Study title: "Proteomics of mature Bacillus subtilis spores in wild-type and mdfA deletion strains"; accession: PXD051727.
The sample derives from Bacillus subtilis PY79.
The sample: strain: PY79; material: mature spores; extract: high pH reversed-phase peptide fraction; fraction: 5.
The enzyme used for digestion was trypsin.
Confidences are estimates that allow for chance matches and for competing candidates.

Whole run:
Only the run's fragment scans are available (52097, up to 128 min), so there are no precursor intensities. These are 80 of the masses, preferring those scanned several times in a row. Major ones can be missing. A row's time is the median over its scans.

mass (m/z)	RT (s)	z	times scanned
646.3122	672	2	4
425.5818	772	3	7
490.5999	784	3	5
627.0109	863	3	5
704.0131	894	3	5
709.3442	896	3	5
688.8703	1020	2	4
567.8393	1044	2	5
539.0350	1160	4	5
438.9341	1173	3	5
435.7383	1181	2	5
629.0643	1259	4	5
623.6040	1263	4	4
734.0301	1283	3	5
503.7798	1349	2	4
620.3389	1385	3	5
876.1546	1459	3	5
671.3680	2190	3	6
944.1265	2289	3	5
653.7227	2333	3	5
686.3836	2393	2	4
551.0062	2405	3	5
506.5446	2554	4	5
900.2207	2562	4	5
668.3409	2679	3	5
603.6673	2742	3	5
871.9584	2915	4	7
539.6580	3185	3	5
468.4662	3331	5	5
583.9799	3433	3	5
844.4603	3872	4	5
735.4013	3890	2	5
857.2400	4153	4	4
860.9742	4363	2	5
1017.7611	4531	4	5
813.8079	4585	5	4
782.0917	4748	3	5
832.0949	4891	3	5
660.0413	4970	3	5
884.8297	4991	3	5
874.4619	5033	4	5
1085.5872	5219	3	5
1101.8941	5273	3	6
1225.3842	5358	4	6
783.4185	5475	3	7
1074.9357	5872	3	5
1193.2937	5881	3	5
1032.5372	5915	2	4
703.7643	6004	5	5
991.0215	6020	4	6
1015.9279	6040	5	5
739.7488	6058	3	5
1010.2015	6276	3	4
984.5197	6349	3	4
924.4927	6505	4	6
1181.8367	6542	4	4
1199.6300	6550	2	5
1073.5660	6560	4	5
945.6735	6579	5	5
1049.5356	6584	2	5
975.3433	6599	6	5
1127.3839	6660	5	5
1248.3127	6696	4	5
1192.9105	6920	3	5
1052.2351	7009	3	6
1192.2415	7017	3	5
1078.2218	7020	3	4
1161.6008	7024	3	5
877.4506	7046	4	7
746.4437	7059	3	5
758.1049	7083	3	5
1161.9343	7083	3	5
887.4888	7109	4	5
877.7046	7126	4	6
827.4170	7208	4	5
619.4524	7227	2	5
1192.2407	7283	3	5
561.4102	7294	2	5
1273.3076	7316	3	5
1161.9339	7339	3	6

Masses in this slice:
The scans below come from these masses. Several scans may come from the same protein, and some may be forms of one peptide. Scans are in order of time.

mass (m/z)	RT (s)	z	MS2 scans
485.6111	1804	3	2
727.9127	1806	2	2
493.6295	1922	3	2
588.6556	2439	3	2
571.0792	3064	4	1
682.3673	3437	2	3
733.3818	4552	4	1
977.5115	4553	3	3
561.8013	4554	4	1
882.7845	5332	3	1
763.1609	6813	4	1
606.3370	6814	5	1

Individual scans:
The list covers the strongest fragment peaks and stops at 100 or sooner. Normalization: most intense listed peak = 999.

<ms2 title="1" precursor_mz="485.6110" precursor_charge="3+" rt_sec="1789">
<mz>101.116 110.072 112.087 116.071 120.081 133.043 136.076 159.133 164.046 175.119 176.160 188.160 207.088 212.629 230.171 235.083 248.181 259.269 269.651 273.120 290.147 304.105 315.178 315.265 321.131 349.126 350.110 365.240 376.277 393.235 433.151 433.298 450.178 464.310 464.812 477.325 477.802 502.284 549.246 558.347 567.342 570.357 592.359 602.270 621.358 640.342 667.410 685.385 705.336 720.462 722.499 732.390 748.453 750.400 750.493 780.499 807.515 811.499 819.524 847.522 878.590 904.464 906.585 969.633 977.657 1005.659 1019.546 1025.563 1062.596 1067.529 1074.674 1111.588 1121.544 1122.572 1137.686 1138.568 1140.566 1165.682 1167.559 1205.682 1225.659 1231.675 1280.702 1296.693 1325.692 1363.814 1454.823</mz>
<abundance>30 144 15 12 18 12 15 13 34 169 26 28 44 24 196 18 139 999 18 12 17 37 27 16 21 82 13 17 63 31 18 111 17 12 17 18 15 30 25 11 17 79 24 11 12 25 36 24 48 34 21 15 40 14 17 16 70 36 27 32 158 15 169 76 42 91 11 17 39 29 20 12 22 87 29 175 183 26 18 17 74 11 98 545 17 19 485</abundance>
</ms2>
ID: [TMT6plex]-YK[TMT6plex]GVVC[Carbamidomethyl]DR
How sure: confident, 99%
Source protein: DNA-directed RNA polymerase subunit beta' (rpoC, P37871)
Fragment annotation: 175.119 is y1 +R | 290.147 is y2 +D | 450.178 is y3 +C[Carbamidomethyl] | 549.246 is y4 +V | 705.336 is y6 +GV | 1062.596 is y7 +K[TMT6plex] | 393.235 is b1 +[TMT6plex]-Y | 750.493 is b2 +K[TMT6plex] | 807.515 is b3 +G | 906.585 is b4 +V | 1005.659 is b5 +V | 1165.682 is b6 +C[Carbamidomethyl] | 1280.702 is b7 +D | 273.120 is y2-NH3 | 433.151 is y3-NH3 | 365.240 is a1 | 722.499 is a2 | 878.590 is a4 | 977.657 is a5 | 1137.686 is a6 | 1454.823 is precursor | 112.087 is immonium R-NH3 | 133.043 is immonium C(cam) | 136.076 is immonium Y | 230.171 is whole tag

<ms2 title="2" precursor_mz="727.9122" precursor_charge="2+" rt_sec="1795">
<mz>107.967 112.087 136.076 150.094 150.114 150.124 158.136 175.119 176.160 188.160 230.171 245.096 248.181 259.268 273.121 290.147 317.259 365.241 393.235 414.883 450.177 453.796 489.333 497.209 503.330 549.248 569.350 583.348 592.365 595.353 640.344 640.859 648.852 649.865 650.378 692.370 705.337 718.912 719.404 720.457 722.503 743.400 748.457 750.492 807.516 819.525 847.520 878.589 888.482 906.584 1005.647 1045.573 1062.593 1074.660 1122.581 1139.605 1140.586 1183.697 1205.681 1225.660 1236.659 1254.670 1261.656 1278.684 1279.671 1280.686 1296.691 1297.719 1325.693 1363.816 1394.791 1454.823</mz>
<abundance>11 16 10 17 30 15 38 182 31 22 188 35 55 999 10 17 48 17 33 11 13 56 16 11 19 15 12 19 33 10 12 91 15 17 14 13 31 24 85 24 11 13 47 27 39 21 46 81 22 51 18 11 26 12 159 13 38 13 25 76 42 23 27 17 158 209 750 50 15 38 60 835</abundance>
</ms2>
The same neutral mass as scan 1, in a different charge state and at about the same time. Shared peaks include that scan's b4, b5, y1, y2, y3, y4, y6 and y7.
ID: [TMT6plex]-YK[TMT6plex]GVVC[Carbamidomethyl]DR
How sure: confident, 99%
Source protein: DNA-directed RNA polymerase subunit beta' (rpoC, P37871)
Fragment annotation: 175.119 is y1 +R | 290.147 is y2 +D | 450.177 is y3 +C[Carbamidomethyl] | 549.248 is y4 +V | 705.337 is y6 +GV | 1062.593 is y7 +K[TMT6plex] | 393.235 is b1 +[TMT6plex]-Y | 750.492 is b2 +K[TMT6plex] | 807.516 is b3 +G | 906.584 is b4 +V | 453.796 is b4(2+) | 1005.647 is b5 +V | 503.330 is b5(2+) | 583.348 is b6(2+) +C[Carbamidomethyl] | 640.859 is b7(2+) +D | 273.121 is y2-NH3 | 1045.573 is y7-NH3 | 365.241 is a1 | 722.503 is a2 | 878.589 is a4 | 718.912 is precursor-H2O(2+) | 719.404 is precursor-NH3(2+) | 1454.823 is precursor | 112.087 is immonium R-NH3 | 136.076 is immonium Y | 230.171 is whole tag

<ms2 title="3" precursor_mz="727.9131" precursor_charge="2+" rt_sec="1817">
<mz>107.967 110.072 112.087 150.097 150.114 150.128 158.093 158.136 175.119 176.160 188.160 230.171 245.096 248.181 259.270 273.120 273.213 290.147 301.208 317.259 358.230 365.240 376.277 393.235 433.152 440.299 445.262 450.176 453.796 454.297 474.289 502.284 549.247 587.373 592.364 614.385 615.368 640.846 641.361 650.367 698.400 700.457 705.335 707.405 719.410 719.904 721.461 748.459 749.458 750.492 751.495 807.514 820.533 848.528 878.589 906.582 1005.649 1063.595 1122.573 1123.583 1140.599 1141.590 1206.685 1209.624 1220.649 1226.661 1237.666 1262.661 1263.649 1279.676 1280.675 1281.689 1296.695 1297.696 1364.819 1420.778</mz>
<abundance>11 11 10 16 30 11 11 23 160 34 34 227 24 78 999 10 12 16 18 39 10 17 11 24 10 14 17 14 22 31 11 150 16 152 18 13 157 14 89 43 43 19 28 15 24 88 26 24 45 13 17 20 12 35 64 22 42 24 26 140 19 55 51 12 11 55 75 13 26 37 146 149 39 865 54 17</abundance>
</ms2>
Same neutral mass as scan 1, at another charge and at about the same time. Recurring here: that scan's b3, b4, b5, y1, y2, y3, y4 and y6.
ID: [TMT6plex]-YK[TMT6plex]GVVC[Carbamidomethyl]DR
How sure: fairly confident, 90%
Source protein: DNA-directed RNA polymerase subunit beta' (rpoC, P37871)
Fragment annotation: 175.119 is y1 +R | 290.147 is y2 +D | 450.176 is y3 +C[Carbamidomethyl] | 549.247 is y4 +V | 705.335 is y6 +GV | 393.235 is b1 +[TMT6plex]-Y | 750.492 is b2 +K[TMT6plex] | 807.514 is b3 +G | 906.582 is b4 +V | 453.796 is b4(2+) | 1005.649 is b5 +V | 158.093 is y1-NH3 | 273.120 is y2-NH3 | 433.152 is y3-NH3 | 365.240 is a1 | 878.589 is a4 | 112.087 is immonium R-NH3 | 230.171 is whole tag

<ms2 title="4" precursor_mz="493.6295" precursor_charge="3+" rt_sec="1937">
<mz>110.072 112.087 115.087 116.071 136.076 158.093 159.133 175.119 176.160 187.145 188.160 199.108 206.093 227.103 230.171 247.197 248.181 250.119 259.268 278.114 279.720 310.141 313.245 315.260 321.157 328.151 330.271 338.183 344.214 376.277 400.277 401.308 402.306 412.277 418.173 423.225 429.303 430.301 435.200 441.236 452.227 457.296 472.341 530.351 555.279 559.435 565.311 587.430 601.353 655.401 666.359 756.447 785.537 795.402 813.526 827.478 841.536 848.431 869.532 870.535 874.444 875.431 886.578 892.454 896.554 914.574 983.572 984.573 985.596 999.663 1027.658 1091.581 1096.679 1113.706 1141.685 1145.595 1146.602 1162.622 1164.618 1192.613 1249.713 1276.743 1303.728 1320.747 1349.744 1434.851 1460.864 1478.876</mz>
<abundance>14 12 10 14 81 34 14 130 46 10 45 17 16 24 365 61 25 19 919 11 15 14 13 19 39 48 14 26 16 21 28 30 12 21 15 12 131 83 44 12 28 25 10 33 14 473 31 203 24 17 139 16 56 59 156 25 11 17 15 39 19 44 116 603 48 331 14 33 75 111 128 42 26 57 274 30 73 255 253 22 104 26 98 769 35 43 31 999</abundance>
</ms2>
ID: [TMT6plex]-K[TMT6plex]PETINYR
How sure: confident, 99%
Source protein: DNA-directed RNA polymerase subunit beta' (rpoC, P37871)
Fragment annotation: 175.119 is y1 +R | 338.183 is y2 +Y | 452.227 is y3 +N | 565.311 is y4 +I | 666.359 is y5 +T | 795.402 is y6 +E | 892.454 is y7 +P | 587.430 is b1 +[TMT6plex]-K[TMT6plex] | 813.526 is b3 +PE | 914.574 is b4 +T | 1027.658 is b5 +I | 158.093 is y1-NH3 | 321.157 is y2-NH3 | 435.200 is y3-NH3 | 874.444 is y7-H2O | 875.431 is y7-NH3 | 559.435 is a1 | 785.537 is a3 | 886.578 is a4 | 999.663 is a5 | 1478.876 is precursor | 310.141 is int PET-H2O | 328.151 is int PET | 441.236 is int PETI | 555.279 is int PETIN | 112.087 is immonium R-NH3 | 136.076 is immonium Y | 230.171 is whole tag

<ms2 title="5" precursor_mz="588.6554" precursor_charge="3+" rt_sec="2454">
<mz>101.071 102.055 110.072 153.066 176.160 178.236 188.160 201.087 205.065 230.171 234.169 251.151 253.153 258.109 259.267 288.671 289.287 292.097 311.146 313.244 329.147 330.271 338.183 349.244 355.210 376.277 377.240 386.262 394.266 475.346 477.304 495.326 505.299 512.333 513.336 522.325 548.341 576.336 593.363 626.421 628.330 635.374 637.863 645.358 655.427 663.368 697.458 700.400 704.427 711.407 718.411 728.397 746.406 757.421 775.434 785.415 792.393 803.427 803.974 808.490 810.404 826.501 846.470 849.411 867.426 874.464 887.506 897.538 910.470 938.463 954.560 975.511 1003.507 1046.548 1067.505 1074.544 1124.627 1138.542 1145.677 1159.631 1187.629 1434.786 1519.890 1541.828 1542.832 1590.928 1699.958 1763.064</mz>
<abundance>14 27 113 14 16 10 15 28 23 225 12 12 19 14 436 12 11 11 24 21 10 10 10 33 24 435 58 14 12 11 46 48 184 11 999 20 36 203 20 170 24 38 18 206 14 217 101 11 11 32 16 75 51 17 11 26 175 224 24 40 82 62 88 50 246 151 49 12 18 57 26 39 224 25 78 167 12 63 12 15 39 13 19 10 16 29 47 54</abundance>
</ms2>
ID: [TMT6plex]-FQASM[Oxidation]GAEAIHK[TMT6plex]
How sure: confident, 99%
Source protein: DNA-directed RNA polymerase subunit beta' (rpoC, P37871)
Fragment annotation: 376.277 is y1 +K[TMT6plex] | 513.336 is y2 +H | 626.421 is y3 +I | 697.458 is y4 +A | 826.501 is y5 +E | 897.538 is y6 +A | 954.560 is y7 +G | 377.240 is b1 +[TMT6plex]-F | 505.299 is b2 +Q | 576.336 is b3 +A | 663.368 is b4 +S | 810.404 is b5 +M[Oxidation] | 867.426 is b6 +G | 938.463 is b7 +A | 1067.505 is b8 +E | 1138.542 is b9 +A | 495.326 is y2-H2O | 808.490 is y5-H2O | 1124.627 is y9-CH4SO | 645.358 is b4-H2O | 746.406 is b5-CH4SO | 792.393 is b5-H2O | 803.427 is b6-CH4SO | 849.411 is b6-H2O | 874.464 is b7-CH4SO | 1003.507 is b8-CH4SO | 1074.544 is b9-CH4SO | 1187.629 is b10-CH4SO | 349.244 is a1 | 477.304 is a2 | 548.341 is a3 | 635.374 is a4 | 910.470 is a7 | 201.087 is int AE | 205.065 is int M[Oxidation]G | 251.151 is int IH | 258.109 is int GAE | 292.097 is int SM[Oxidation]G | 329.147 is int GAEA | 101.071 is immonium Q | 102.055 is immonium E | 110.072 is immonium H | 230.171 is whole tag

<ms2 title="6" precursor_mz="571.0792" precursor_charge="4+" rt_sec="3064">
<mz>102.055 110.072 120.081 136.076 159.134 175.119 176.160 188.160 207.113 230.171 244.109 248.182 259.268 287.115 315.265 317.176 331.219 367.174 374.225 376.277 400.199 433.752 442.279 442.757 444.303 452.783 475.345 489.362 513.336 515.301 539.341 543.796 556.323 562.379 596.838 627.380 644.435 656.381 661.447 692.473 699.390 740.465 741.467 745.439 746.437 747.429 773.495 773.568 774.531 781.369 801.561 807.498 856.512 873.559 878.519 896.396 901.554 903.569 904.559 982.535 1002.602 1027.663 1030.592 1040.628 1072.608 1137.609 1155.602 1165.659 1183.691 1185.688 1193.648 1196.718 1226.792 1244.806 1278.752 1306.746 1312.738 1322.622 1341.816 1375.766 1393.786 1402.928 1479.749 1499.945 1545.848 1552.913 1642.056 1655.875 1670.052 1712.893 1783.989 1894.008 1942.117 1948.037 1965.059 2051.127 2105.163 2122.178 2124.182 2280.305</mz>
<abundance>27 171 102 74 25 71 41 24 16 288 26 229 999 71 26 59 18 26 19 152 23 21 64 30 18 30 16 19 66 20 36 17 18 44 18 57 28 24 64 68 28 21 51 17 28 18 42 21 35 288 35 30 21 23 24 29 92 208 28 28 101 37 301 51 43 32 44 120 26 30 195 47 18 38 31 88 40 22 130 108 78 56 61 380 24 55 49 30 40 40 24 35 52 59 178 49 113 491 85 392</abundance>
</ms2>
ID: [TMT6plex]-TLK[TMT6plex]PEK[TMT6plex]DGLFC[Carbamidomethyl]ER via the M+1 peak
How sure: fairly confident, 85%
Source protein: DNA-directed RNA polymerase subunit beta' (rpoC, P37871)
Fragment annotation: 175.119 is y1 +R | 781.369 is y6 | 896.396 is y7 +D | 1479.749 is y10 +PEK[TMT6plex] | 331.219 is b1 +[TMT6plex]-T | 444.303 is b2 +L | 801.561 is b3 +K[TMT6plex] | 1027.663 is b5 +PE | 1499.945 is b7 +K[TMT6plex]D | 1670.052 is b9 +GL | 741.467 is b7-H2O(2+) | 773.568 is a3 | 1642.056 is a9 | 2280.305 is precursor | 102.055 is immonium E | 120.081 is immonium F | 230.171 is whole tag

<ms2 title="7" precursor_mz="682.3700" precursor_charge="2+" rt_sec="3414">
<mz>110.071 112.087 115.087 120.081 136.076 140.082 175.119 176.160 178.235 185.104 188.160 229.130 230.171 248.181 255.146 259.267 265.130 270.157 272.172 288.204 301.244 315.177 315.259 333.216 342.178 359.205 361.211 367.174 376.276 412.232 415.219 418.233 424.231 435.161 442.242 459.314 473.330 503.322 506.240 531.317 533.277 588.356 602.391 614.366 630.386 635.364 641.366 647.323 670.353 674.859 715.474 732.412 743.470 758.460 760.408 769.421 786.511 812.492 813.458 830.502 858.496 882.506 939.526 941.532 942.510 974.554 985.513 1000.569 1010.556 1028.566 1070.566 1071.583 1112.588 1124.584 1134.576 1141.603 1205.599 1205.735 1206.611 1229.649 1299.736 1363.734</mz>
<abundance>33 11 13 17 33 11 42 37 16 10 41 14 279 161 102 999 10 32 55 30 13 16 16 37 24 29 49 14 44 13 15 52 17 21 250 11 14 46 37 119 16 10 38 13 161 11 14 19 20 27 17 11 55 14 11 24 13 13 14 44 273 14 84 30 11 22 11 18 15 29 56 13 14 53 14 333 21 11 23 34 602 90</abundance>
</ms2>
ID: [TMT6plex]-MGLVLDM[Oxidation]SPR
How sure: confident, 99%
Source protein: DNA-directed RNA polymerase subunit beta' (rpoC, P37871)
Fragment annotation: 175.119 is y1 +R | 272.172 is y2 +P | 359.205 is y3 +S | 506.240 is y4 +M[Oxidation] | 361.211 is b1 +[TMT6plex]-M | 418.233 is b2 +G | 531.317 is b3 +L | 630.386 is b4 +V | 743.470 is b5 +L | 858.496 is b6 +D | 255.146 is y2-NH3 | 342.178 is y3-NH3 | 442.242 is y4-CH4SO | 670.353 is y6-CH4SO | 769.421 is y7-CH4SO | 882.506 is y8-CH4SO | 939.526 is y9-CH4SO | 985.513 is y9-H2O | 941.532 is b7-CH4SO | 1028.566 is b8-CH4SO | 333.216 is a1 | 503.322 is a3 | 602.391 is a4 | 715.474 is a5 | 830.502 is a6 | 1363.734 is precursor | 112.087 is immonium R-NH3 | 230.171 is whole tag

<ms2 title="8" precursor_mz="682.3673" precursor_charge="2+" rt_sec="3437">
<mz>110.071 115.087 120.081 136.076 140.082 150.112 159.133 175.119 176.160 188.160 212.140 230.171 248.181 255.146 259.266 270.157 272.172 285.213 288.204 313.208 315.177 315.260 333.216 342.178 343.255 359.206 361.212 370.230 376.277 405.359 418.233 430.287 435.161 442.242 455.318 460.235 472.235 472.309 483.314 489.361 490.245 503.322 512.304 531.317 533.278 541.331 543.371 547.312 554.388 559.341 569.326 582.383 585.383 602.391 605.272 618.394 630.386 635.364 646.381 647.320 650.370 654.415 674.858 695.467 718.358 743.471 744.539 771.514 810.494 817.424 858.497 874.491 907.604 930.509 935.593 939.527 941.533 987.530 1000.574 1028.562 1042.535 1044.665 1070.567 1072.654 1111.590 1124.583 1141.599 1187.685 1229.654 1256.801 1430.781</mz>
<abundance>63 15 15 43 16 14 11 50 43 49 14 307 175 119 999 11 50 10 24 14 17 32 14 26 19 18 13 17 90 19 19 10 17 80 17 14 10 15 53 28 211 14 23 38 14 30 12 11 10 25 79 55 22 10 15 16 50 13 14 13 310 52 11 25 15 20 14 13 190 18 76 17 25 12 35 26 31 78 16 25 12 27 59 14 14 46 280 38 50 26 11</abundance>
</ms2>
Same precursor as scan 7 and at about the same time. A modification may sit on another residue here, which would move the fragments between the two sites. Recurring here: scan 7's y1, y2 and y3.
ID: [TMT6plex]-M[Oxidation]GLVLDMSPR
How sure: fairly confident, 90%
Source protein: DNA-directed RNA polymerase subunit beta' (rpoC, P37871)
Fragment annotation: 175.119 is y1 +R | 272.172 is y2 +P | 359.206 is y3 +S | 490.245 is y4 +M | 605.272 is y5 +D | 718.358 is y6 +L | 817.424 is y7 +V | 930.509 is y8 +L | 987.530 is y9 +G | 547.312 is b3 +[TMT6plex]-M[Oxidation]GL | 646.381 is b4 +V | 874.491 is b6 +LD | 255.146 is y2-NH3 | 342.178 is y3-NH3 | 472.235 is y4-H2O | 370.230 is b2-CH4SO | 483.314 is b3-CH4SO | 582.383 is b4-CH4SO | 695.467 is b5-CH4SO | 810.494 is b6-CH4SO | 941.533 is b7-CH4SO | 1028.562 is b8-CH4SO | 650.370 is precursor-CH4SO(2+) | 230.171 is whole tag

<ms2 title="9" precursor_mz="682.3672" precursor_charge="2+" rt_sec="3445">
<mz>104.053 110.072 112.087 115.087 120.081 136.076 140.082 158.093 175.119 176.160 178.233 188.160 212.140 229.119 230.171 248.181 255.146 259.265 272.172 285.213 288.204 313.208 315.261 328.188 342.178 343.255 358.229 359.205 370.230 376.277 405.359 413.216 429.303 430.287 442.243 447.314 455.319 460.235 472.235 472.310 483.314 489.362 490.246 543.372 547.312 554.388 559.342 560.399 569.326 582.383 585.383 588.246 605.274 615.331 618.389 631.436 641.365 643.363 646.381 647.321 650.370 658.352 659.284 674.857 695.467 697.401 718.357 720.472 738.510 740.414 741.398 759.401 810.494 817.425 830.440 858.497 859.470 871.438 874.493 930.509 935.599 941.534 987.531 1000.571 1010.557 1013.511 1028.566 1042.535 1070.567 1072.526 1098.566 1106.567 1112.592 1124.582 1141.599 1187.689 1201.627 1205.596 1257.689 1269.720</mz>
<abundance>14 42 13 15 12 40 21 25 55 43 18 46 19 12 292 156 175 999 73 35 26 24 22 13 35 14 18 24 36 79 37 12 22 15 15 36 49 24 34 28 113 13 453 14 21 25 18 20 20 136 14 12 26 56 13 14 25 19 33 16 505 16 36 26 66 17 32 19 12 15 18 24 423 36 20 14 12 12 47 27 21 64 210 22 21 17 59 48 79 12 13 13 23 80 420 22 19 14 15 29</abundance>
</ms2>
The same precursor as scan 8 and at about the same time. Shared peaks include scan 8's y2, y3, y4, y5, y6, y7, y8 and y9.
ID: [TMT6plex]-M[Oxidation]GLVLDMSPR
How sure: confident, 99%
Source protein: DNA-directed RNA polymerase subunit beta' (rpoC, P37871)
Fragment annotation: 175.119 is y1 +R | 272.172 is y2 +P | 359.205 is y3 +S | 490.246 is y4 +M | 605.274 is y5 +D | 718.357 is y6 +L | 817.425 is y7 +V | 930.509 is y8 +L | 987.531 is y9 +G | 547.312 is b3 +[TMT6plex]-M[Oxidation]GL | 646.381 is b4 +V | 874.493 is b6 +LD | 158.093 is y1-NH3 | 255.146 is y2-NH3 | 342.178 is y3-NH3 | 472.235 is y4-H2O | 588.246 is y5-NH3 | 370.230 is b2-CH4SO | 483.314 is b3-CH4SO | 582.383 is b4-CH4SO | 695.467 is b5-CH4SO | 810.494 is b6-CH4SO | 941.534 is b7-CH4SO | 1028.566 is b8-CH4SO | 618.389 is a4 | 650.370 is precursor-CH4SO(2+) | 328.188 is int VLD | 104.053 is immonium M | 112.087 is immonium R-NH3 | 230.171 is whole tag

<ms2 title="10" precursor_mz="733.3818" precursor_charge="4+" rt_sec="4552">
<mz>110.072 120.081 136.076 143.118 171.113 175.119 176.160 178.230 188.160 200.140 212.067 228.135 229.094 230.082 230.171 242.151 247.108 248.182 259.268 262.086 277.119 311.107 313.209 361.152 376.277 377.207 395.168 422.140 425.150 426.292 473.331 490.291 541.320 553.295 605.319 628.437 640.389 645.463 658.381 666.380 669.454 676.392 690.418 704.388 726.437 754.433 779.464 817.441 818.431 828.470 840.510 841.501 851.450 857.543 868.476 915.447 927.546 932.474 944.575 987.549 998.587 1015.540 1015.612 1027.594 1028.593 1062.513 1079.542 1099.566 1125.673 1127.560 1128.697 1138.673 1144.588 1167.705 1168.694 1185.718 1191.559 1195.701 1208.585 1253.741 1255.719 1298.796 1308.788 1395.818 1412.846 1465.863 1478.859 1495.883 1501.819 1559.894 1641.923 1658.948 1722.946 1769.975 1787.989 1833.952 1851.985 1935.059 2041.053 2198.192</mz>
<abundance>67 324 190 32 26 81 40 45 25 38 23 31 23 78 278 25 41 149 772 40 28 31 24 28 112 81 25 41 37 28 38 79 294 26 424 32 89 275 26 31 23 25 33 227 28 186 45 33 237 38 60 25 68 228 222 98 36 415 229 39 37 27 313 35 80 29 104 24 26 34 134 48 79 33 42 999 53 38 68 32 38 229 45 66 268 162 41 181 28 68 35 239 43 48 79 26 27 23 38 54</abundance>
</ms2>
ID: [TMT6plex]-M[Oxidation]LDVNNFEYM[Oxidation]NIGLASPDK[TMT6plex]IR
How sure: confident, 99%
Source protein: DNA-directed RNA polymerase subunit beta' (rpoC, P37871)
Fragment annotation: 175.119 is y1 +R | 645.463 is y3 +K[TMT6plex]I | 857.543 is y5 +PD | 944.575 is y6 +S | 1015.612 is y7 +A | 1128.697 is y8 +L | 1185.718 is y9 +G | 1298.796 is y10 +I | 1412.846 is y11 +N | 1559.894 is y12 +M[Oxidation] | 1722.946 is y13 +Y | 1851.985 is y14 +E | 377.207 is b1 +[TMT6plex]-M[Oxidation] | 490.291 is b2 +L | 605.319 is b3 +D | 704.388 is b4 +V | 818.431 is b5 +N | 932.474 is b6 +N | 1079.542 is b7 +F | 1208.585 is b8 +E | 628.437 is y3-NH3 | 840.510 is y5-NH3 | 927.546 is y6-NH3 | 998.587 is y7-NH3 | 1167.705 is y9-H2O | 1168.694 is y9-NH3 | 1395.818 is y11-NH3 | 1495.883 is y12-CH4SO | 1658.948 is y13-CH4SO | 1787.989 is y14-CH4SO | 1935.059 is y15-CH4SO | 426.292 is b2-CH4SO | 541.320 is b3-CH4SO | 640.389 is b4-CH4SO | 754.433 is b5-CH4SO | 868.476 is b6-CH4SO | 915.447 is b6-NH3 | 1015.540 is b7-CH4SO | 1062.513 is b7-NH3 | 1144.588 is b8-CH4SO | 1191.559 is b8-NH3 | 676.392 is a4 | 143.118 is int IG-CO | 171.113 is int IG | 200.140 is int NI-CO | 228.135 is int NI | 229.094 is int NN | 242.151 is int GLA | 262.086 is int M[Oxidation]N | 277.119 is int FE | 311.107 is int YM[Oxidation] | 425.150 is int YM[Oxidation]N | 120.081 is immonium F | 136.076 is immonium Y | 230.171 is whole tag

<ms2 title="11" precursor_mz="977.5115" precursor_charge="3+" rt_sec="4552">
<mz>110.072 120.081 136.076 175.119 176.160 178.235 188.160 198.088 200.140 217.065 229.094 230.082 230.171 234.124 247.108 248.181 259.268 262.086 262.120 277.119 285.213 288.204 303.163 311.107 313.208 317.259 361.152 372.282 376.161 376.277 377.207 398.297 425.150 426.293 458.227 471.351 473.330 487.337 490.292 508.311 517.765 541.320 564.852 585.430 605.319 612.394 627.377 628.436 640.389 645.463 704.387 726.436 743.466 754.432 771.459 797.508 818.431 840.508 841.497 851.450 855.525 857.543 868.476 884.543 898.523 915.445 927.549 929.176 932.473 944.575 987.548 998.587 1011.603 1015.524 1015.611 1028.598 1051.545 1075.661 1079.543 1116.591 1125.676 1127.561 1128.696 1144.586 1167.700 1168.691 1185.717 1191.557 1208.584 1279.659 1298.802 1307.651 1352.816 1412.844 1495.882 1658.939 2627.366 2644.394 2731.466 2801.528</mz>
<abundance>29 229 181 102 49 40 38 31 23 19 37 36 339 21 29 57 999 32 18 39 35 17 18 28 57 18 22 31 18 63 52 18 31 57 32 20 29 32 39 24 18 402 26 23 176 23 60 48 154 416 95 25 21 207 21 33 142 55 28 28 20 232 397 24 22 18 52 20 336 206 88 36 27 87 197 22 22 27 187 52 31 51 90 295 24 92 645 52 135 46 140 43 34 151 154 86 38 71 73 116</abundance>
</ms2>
The same neutral mass as scan 10, in a different charge state and at about the same time. The peaks in common include that scan's y3, y5, y6, y7, y8, y9, y10 and y11.
ID: [TMT6plex]-M[Oxidation]LDVNNFEYM[Oxidation]NIGLASPDK[TMT6plex]IR
How sure: confident, 99%
Source protein: DNA-directed RNA polymerase subunit beta' (rpoC, P37871)
Fragment annotation: 175.119 is y1 +R | 288.204 is y2 +I | 645.463 is y3 +K[TMT6plex] | 857.543 is y5 +PD | 944.575 is y6 +S | 1015.611 is y7 +A | 508.311 is y7(2+) | 1128.696 is y8 +L | 564.852 is y8(2+) | 1185.717 is y9 +G | 1298.802 is y10 +I | 1412.844 is y11 +N | 377.207 is b1 +[TMT6plex]-M[Oxidation] | 490.292 is b2 +L | 605.319 is b3 +D | 704.387 is b4 +V | 818.431 is b5 +N | 932.473 is b6 +N | 1079.543 is b7 +F | 1208.584 is b8 +E | 628.436 is y3-NH3 | 743.466 is y4-NH3 | 927.549 is y6-NH3 | 998.587 is y7-NH3 | 1167.700 is y9-H2O | 1168.691 is y9-NH3 | 1495.882 is y12-CH4SO | 1658.939 is y13-CH4SO | 426.293 is b2-CH4SO | 541.320 is b3-CH4SO | 640.389 is b4-CH4SO | 754.432 is b5-CH4SO | 868.476 is b6-CH4SO | 915.445 is b6-NH3 | 1144.586 is b8-CH4SO | 1191.557 is b8-NH3 | 1307.651 is b9-CH4SO | 1051.545 is a7 | 229.094 is int NN | 234.124 is int NF-CO | 262.086 is int M[Oxidation]N | 262.120 is int NF | 277.119 is int FE | 311.107 is int YM[Oxidation] | 376.161 is int NNF | 425.150 is int YM[Oxidation]N | 471.351 is int K[TMT6plex]I | 120.081 is immonium F | 136.076 is immonium Y | 230.171 is whole tag

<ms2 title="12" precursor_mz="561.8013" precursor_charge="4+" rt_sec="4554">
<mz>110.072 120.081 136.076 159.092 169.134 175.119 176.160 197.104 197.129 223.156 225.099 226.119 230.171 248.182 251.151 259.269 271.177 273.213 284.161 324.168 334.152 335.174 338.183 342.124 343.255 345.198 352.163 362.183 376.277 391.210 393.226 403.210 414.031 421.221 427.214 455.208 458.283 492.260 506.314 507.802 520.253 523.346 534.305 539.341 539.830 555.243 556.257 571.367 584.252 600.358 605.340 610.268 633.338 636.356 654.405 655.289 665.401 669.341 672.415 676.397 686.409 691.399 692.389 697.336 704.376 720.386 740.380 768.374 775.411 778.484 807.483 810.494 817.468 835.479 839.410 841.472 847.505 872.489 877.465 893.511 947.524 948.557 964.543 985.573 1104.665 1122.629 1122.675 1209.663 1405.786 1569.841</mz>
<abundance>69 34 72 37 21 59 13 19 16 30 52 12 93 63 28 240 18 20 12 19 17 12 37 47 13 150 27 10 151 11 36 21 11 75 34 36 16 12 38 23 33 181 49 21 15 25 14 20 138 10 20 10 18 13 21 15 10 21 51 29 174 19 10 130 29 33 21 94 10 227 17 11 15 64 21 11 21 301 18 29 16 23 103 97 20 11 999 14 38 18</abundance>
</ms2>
ID: M[Oxidation]GHIELAAPVSHIWYFK[TMT6plex]
How sure: confident, 98%
Source protein: DNA-directed RNA polymerase subunit beta' (rpoC, P37871)
Fragment annotation: 376.277 is y1 +K[TMT6plex] | 523.346 is y2 +F | 686.409 is y3 +Y | 872.489 is y4 +W | 985.573 is y5 +I | 1122.629 is y6 +H | 1209.663 is y7 +S | 605.340 is y7(2+) | 1405.786 is y9 +PV | 342.124 is b3 +M[Oxidation]GH | 455.208 is b4 +I | 584.252 is b5 +E | 697.336 is b6 +L | 768.374 is b7 +A | 839.410 is b8 +A | 506.314 is y2-NH3 | 391.210 is b4-CH4SO | 520.253 is b5-CH4SO | 633.338 is b6-CH4SO | 704.376 is b7-CH4SO | 775.411 is b8-CH4SO | 427.214 is a4 | 556.257 is a5 | 669.341 is a6 | 740.380 is a7 | 284.161 is int PVS | 324.168 is int VSH | 338.183 is int SHI | 421.221 is int PVSH | 534.305 is int PVSHI | 720.386 is int PVSHIW | 110.072 is immonium H | 120.081 is immonium F | 136.076 is immonium Y | 159.092 is immonium W | 230.171 is whole tag

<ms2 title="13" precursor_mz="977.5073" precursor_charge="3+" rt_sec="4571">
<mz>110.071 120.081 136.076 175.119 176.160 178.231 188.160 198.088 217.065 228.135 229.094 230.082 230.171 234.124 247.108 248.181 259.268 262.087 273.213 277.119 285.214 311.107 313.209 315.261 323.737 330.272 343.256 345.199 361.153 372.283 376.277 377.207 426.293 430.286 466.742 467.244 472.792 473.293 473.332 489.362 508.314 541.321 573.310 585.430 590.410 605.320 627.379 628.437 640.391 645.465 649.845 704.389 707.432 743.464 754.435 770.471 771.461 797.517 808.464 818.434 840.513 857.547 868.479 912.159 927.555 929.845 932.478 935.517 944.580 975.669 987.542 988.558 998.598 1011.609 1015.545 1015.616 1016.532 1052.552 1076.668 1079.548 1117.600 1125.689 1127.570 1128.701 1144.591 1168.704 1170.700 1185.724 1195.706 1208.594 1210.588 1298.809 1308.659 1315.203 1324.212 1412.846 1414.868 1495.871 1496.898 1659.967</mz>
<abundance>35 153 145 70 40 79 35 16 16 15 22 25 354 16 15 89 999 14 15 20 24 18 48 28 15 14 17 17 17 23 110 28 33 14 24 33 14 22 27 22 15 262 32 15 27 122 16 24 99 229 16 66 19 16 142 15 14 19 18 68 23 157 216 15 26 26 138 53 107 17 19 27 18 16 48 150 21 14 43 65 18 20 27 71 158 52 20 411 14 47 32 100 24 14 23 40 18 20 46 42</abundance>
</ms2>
Same neutral mass as scan 10, in a different charge state and at about the same time. The peaks in common include scan 10's y3, y5, y6, y7, y8, y9, y10 and y11.
ID: [TMT6plex]-M[Oxidation]LDVNNFEYM[Oxidation]NIGLASPDK[TMT6plex]IR
How sure: confident, 99%
Source protein: DNA-directed RNA polymerase subunit beta' (rpoC, P37871)
Fragment annotation: 175.119 is y1 +R | 645.465 is y3 +K[TMT6plex]I | 857.547 is y5 +PD | 944.580 is y6 +S | 472.792 is y6(2+) | 1015.616 is y7 +A | 508.314 is y7(2+) | 1128.701 is y8 +L | 1185.724 is y9 +G | 1298.809 is y10 +I | 1412.846 is y11 +N | 377.207 is b1 +[TMT6plex]-M[Oxidation] | 605.320 is b3 +LD | 704.389 is b4 +V | 818.434 is b5 +N | 932.478 is b6 +N | 1079.548 is b7 +F | 1208.594 is b8 +E | 628.437 is y3-NH3 | 743.464 is y4-NH3 | 840.513 is y5-NH3 | 927.555 is y6-NH3 | 998.598 is y7-NH3 | 1168.704 is y9-NH3 | 426.293 is b2-CH4SO | 541.321 is b3-CH4SO | 640.391 is b4-CH4SO | 754.435 is b5-CH4SO | 868.479 is b6-CH4SO | 1015.545 is b7-CH4SO | 1144.591 is b8-CH4SO | 120.081 is immonium F | 136.076 is immonium Y | 230.171 is whole tag

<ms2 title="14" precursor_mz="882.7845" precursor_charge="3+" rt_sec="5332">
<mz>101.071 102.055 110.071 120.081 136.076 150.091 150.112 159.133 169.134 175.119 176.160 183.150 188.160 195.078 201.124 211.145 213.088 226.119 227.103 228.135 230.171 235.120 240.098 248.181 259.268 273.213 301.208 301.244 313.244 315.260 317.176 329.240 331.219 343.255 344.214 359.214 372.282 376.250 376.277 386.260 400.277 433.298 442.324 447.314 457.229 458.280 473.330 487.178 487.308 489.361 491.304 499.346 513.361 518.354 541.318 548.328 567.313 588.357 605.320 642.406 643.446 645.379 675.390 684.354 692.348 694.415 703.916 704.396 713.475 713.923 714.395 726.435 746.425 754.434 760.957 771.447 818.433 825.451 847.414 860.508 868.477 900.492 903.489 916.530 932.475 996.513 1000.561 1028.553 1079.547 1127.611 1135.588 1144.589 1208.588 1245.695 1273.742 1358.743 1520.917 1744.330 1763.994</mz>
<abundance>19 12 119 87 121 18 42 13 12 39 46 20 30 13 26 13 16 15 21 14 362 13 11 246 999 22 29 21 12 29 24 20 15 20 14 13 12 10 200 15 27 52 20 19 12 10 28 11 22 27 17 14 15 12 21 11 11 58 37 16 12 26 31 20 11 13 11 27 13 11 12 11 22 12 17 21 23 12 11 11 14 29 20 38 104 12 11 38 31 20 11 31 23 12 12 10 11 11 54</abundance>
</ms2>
ID: [TMT6plex]-M[Oxidation]LDVNNFEYMNIGLASPDK[TMT6plex] via the M+1 peak
How sure: fairly confident, 95%
Source protein: DNA-directed RNA polymerase subunit beta' (rpoC, P37871)
Fragment annotation: 376.277 is y1 +K[TMT6plex] | 491.304 is y2 +D | 588.357 is y3 +P | 675.390 is y4 +S | 746.425 is y5 +A | 916.530 is y7 +GL | 605.320 is b3 +[TMT6plex]-M[Oxidation]LD | 818.433 is b5 +VN | 932.475 is b6 +N | 1079.547 is b7 +F | 1208.588 is b8 +E | 541.318 is b3-CH4SO | 754.434 is b5-CH4SO | 868.477 is b6-CH4SO | 1144.589 is b8-CH4SO | 102.055 is immonium E | 120.081 is immonium F | 136.076 is immonium Y | 230.171 is whole tag

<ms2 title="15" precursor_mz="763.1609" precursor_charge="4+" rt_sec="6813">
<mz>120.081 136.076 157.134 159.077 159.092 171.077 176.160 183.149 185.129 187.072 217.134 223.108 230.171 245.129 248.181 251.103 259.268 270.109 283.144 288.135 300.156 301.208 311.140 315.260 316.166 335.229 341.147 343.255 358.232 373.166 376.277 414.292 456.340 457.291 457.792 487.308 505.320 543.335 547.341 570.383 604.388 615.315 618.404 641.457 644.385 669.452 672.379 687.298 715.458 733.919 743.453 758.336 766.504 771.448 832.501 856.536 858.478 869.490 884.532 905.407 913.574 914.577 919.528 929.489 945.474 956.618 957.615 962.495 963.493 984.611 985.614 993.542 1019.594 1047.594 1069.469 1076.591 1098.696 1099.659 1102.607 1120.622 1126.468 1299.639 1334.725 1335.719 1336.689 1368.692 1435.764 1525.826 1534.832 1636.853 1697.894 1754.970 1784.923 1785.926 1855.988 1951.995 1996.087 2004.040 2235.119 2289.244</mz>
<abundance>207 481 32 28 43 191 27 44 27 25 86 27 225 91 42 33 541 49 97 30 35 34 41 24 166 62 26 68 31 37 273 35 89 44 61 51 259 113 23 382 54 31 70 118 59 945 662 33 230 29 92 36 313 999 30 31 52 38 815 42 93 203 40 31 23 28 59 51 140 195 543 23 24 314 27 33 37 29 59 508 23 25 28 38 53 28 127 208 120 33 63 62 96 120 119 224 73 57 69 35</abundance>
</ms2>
ID: [TMT6plex]-ALEEVIYFASYVVTDPANTPLEK[TMT6plex] with a sodium ion in place of a proton (+21.982 Da) (unlocalised)
How sure: fairly confident, 90%
Source protein: DNA-directed RNA polymerase subunit beta' (rpoC, P37871)
Fragment annotation: 376.277 is y1 +K[TMT6plex] | 505.320 is y2 +E | 618.404 is y3 +L | 715.458 is y4 +P | 358.232 is y4(2+) | 1336.689 is y10 | 1435.764 is y11 +V | 1534.832 is y12 +V | 1697.894 is y13 +Y | 1784.923 is y14 +S | 301.208 is b1 +[TMT6plex]-A | 414.292 is b2 +L | 543.335 is b3 +E | 672.379 is b4 +E | 771.448 is b5 +V | 884.532 is b6 +I | 1047.594 is b7 +Y | 1951.995 is b15 | 487.308 is y2-H2O | 1334.725 is b10-H2O | 644.385 is a4 | 743.453 is a5 | 856.536 is a6 | 1019.594 is a7 | 159.077 is int AS | 223.108 is int SY-CO | 251.103 is int SY | 283.144 is int YF-CO | 311.140 is int YF | 120.081 is immonium F | 136.076 is immonium Y | 230.171 is whole tag | 1335.719 is b10-H2O 13C | 1785.926 is y14 13C

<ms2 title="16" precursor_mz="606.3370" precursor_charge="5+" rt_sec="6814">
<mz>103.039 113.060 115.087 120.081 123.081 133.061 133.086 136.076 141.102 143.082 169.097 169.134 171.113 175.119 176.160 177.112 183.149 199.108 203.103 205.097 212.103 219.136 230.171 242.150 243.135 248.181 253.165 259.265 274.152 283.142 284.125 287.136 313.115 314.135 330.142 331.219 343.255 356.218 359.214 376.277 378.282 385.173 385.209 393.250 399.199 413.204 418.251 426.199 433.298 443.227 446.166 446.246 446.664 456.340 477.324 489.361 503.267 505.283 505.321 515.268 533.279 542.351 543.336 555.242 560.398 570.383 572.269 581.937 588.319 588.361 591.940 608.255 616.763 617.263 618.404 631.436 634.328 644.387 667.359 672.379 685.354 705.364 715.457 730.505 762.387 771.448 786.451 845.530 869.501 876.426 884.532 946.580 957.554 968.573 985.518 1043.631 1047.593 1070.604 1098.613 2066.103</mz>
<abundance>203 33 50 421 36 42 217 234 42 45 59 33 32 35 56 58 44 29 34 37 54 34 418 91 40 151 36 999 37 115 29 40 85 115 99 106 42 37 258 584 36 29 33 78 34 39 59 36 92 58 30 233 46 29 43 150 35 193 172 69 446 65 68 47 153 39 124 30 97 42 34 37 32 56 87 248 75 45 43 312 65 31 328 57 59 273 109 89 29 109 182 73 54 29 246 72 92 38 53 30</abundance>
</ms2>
Compared with scan 15, this peptide measures about 21.97 Da lighter. The peaks in common include scan 15's b4, b5, b6, b7, y1, y2, y3 and y4.
ID: [TMT6plex]-ALEEVIYFASYVVTDPANTPLEK[TMT6plex]
How sure: fairly confident, 90%
Source protein: DNA-directed RNA polymerase subunit beta' (rpoC, P37871)
Fragment annotation: 376.277 is y1 +K[TMT6plex] | 505.321 is y2 +E | 253.165 is y2(2+) | 618.404 is y3 +L | 715.457 is y4 +P | 543.336 is b3 +[TMT6plex]-ALE | 672.379 is b4 +E | 771.448 is b5 +V | 884.532 is b6 +I | 1047.593 is b7 +Y | 644.387 is a4 | 283.142 is int PAN | 284.125 is int DPA | 287.136 is int ANT | 314.135 is int TDP | 385.173 is int TDPA | 413.204 is int VTDP | 120.081 is immonium F | 136.076 is immonium Y | 230.171 is whole tag

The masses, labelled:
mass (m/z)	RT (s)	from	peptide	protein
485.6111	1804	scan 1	[TMT6plex]-YK[TMT6plex]GVVC[Carbamidomethyl]DR	rpoC
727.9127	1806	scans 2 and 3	[TMT6plex]-YK[TMT6plex]GVVC[Carbamidomethyl]DR	rpoC
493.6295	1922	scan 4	[TMT6plex]-K[TMT6plex]PETINYR	rpoC
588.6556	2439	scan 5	[TMT6plex]-FQASM[Oxidation]GAEAIHK[TMT6plex]	rpoC
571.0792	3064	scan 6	[TMT6plex]-TLK[TMT6plex]PEK[TMT6plex]DGLFC[Carbamidomethyl]ER via the M+1 peak	rpoC
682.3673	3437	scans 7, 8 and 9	[TMT6plex]-M[Oxidation]GLVLDMSPR	rpoC
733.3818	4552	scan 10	[TMT6plex]-M[Oxidation]LDVNNFEYM[Oxidation]NIGLASPDK[TMT6plex]IR	rpoC
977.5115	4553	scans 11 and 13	[TMT6plex]-M[Oxidation]LDVNNFEYM[Oxidation]NIGLASPDK[TMT6plex]IR	rpoC
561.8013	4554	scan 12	M[Oxidation]GHIELAAPVSHIWYFK[TMT6plex]	rpoC
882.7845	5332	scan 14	[TMT6plex]-M[Oxidation]LDVNNFEYMNIGLASPDK[TMT6plex] via the M+1 peak	rpoC
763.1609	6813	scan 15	[TMT6plex]-ALEEVIYFASYVVTDPANTPLEK[TMT6plex] and a sodium ion in place of a proton (+21.982 Da), position not fixed by the fragments	rpoC
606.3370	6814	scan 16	[TMT6plex]-ALEEVIYFASYVVTDPANTPLEK[TMT6plex]	rpoC

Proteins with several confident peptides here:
- Scans 1, 2, 3, 4, 5, 6, 7, 8, 9, 10, 11, 12, 13, 14, 15 and 16: 9 peptides of DNA-directed RNA polymerase subunit beta' (rpoC, P37871). These scans cover residues 1-21, 30-50, 70-77, 92-108, 114-146 and 166-177 of its 1199 residues.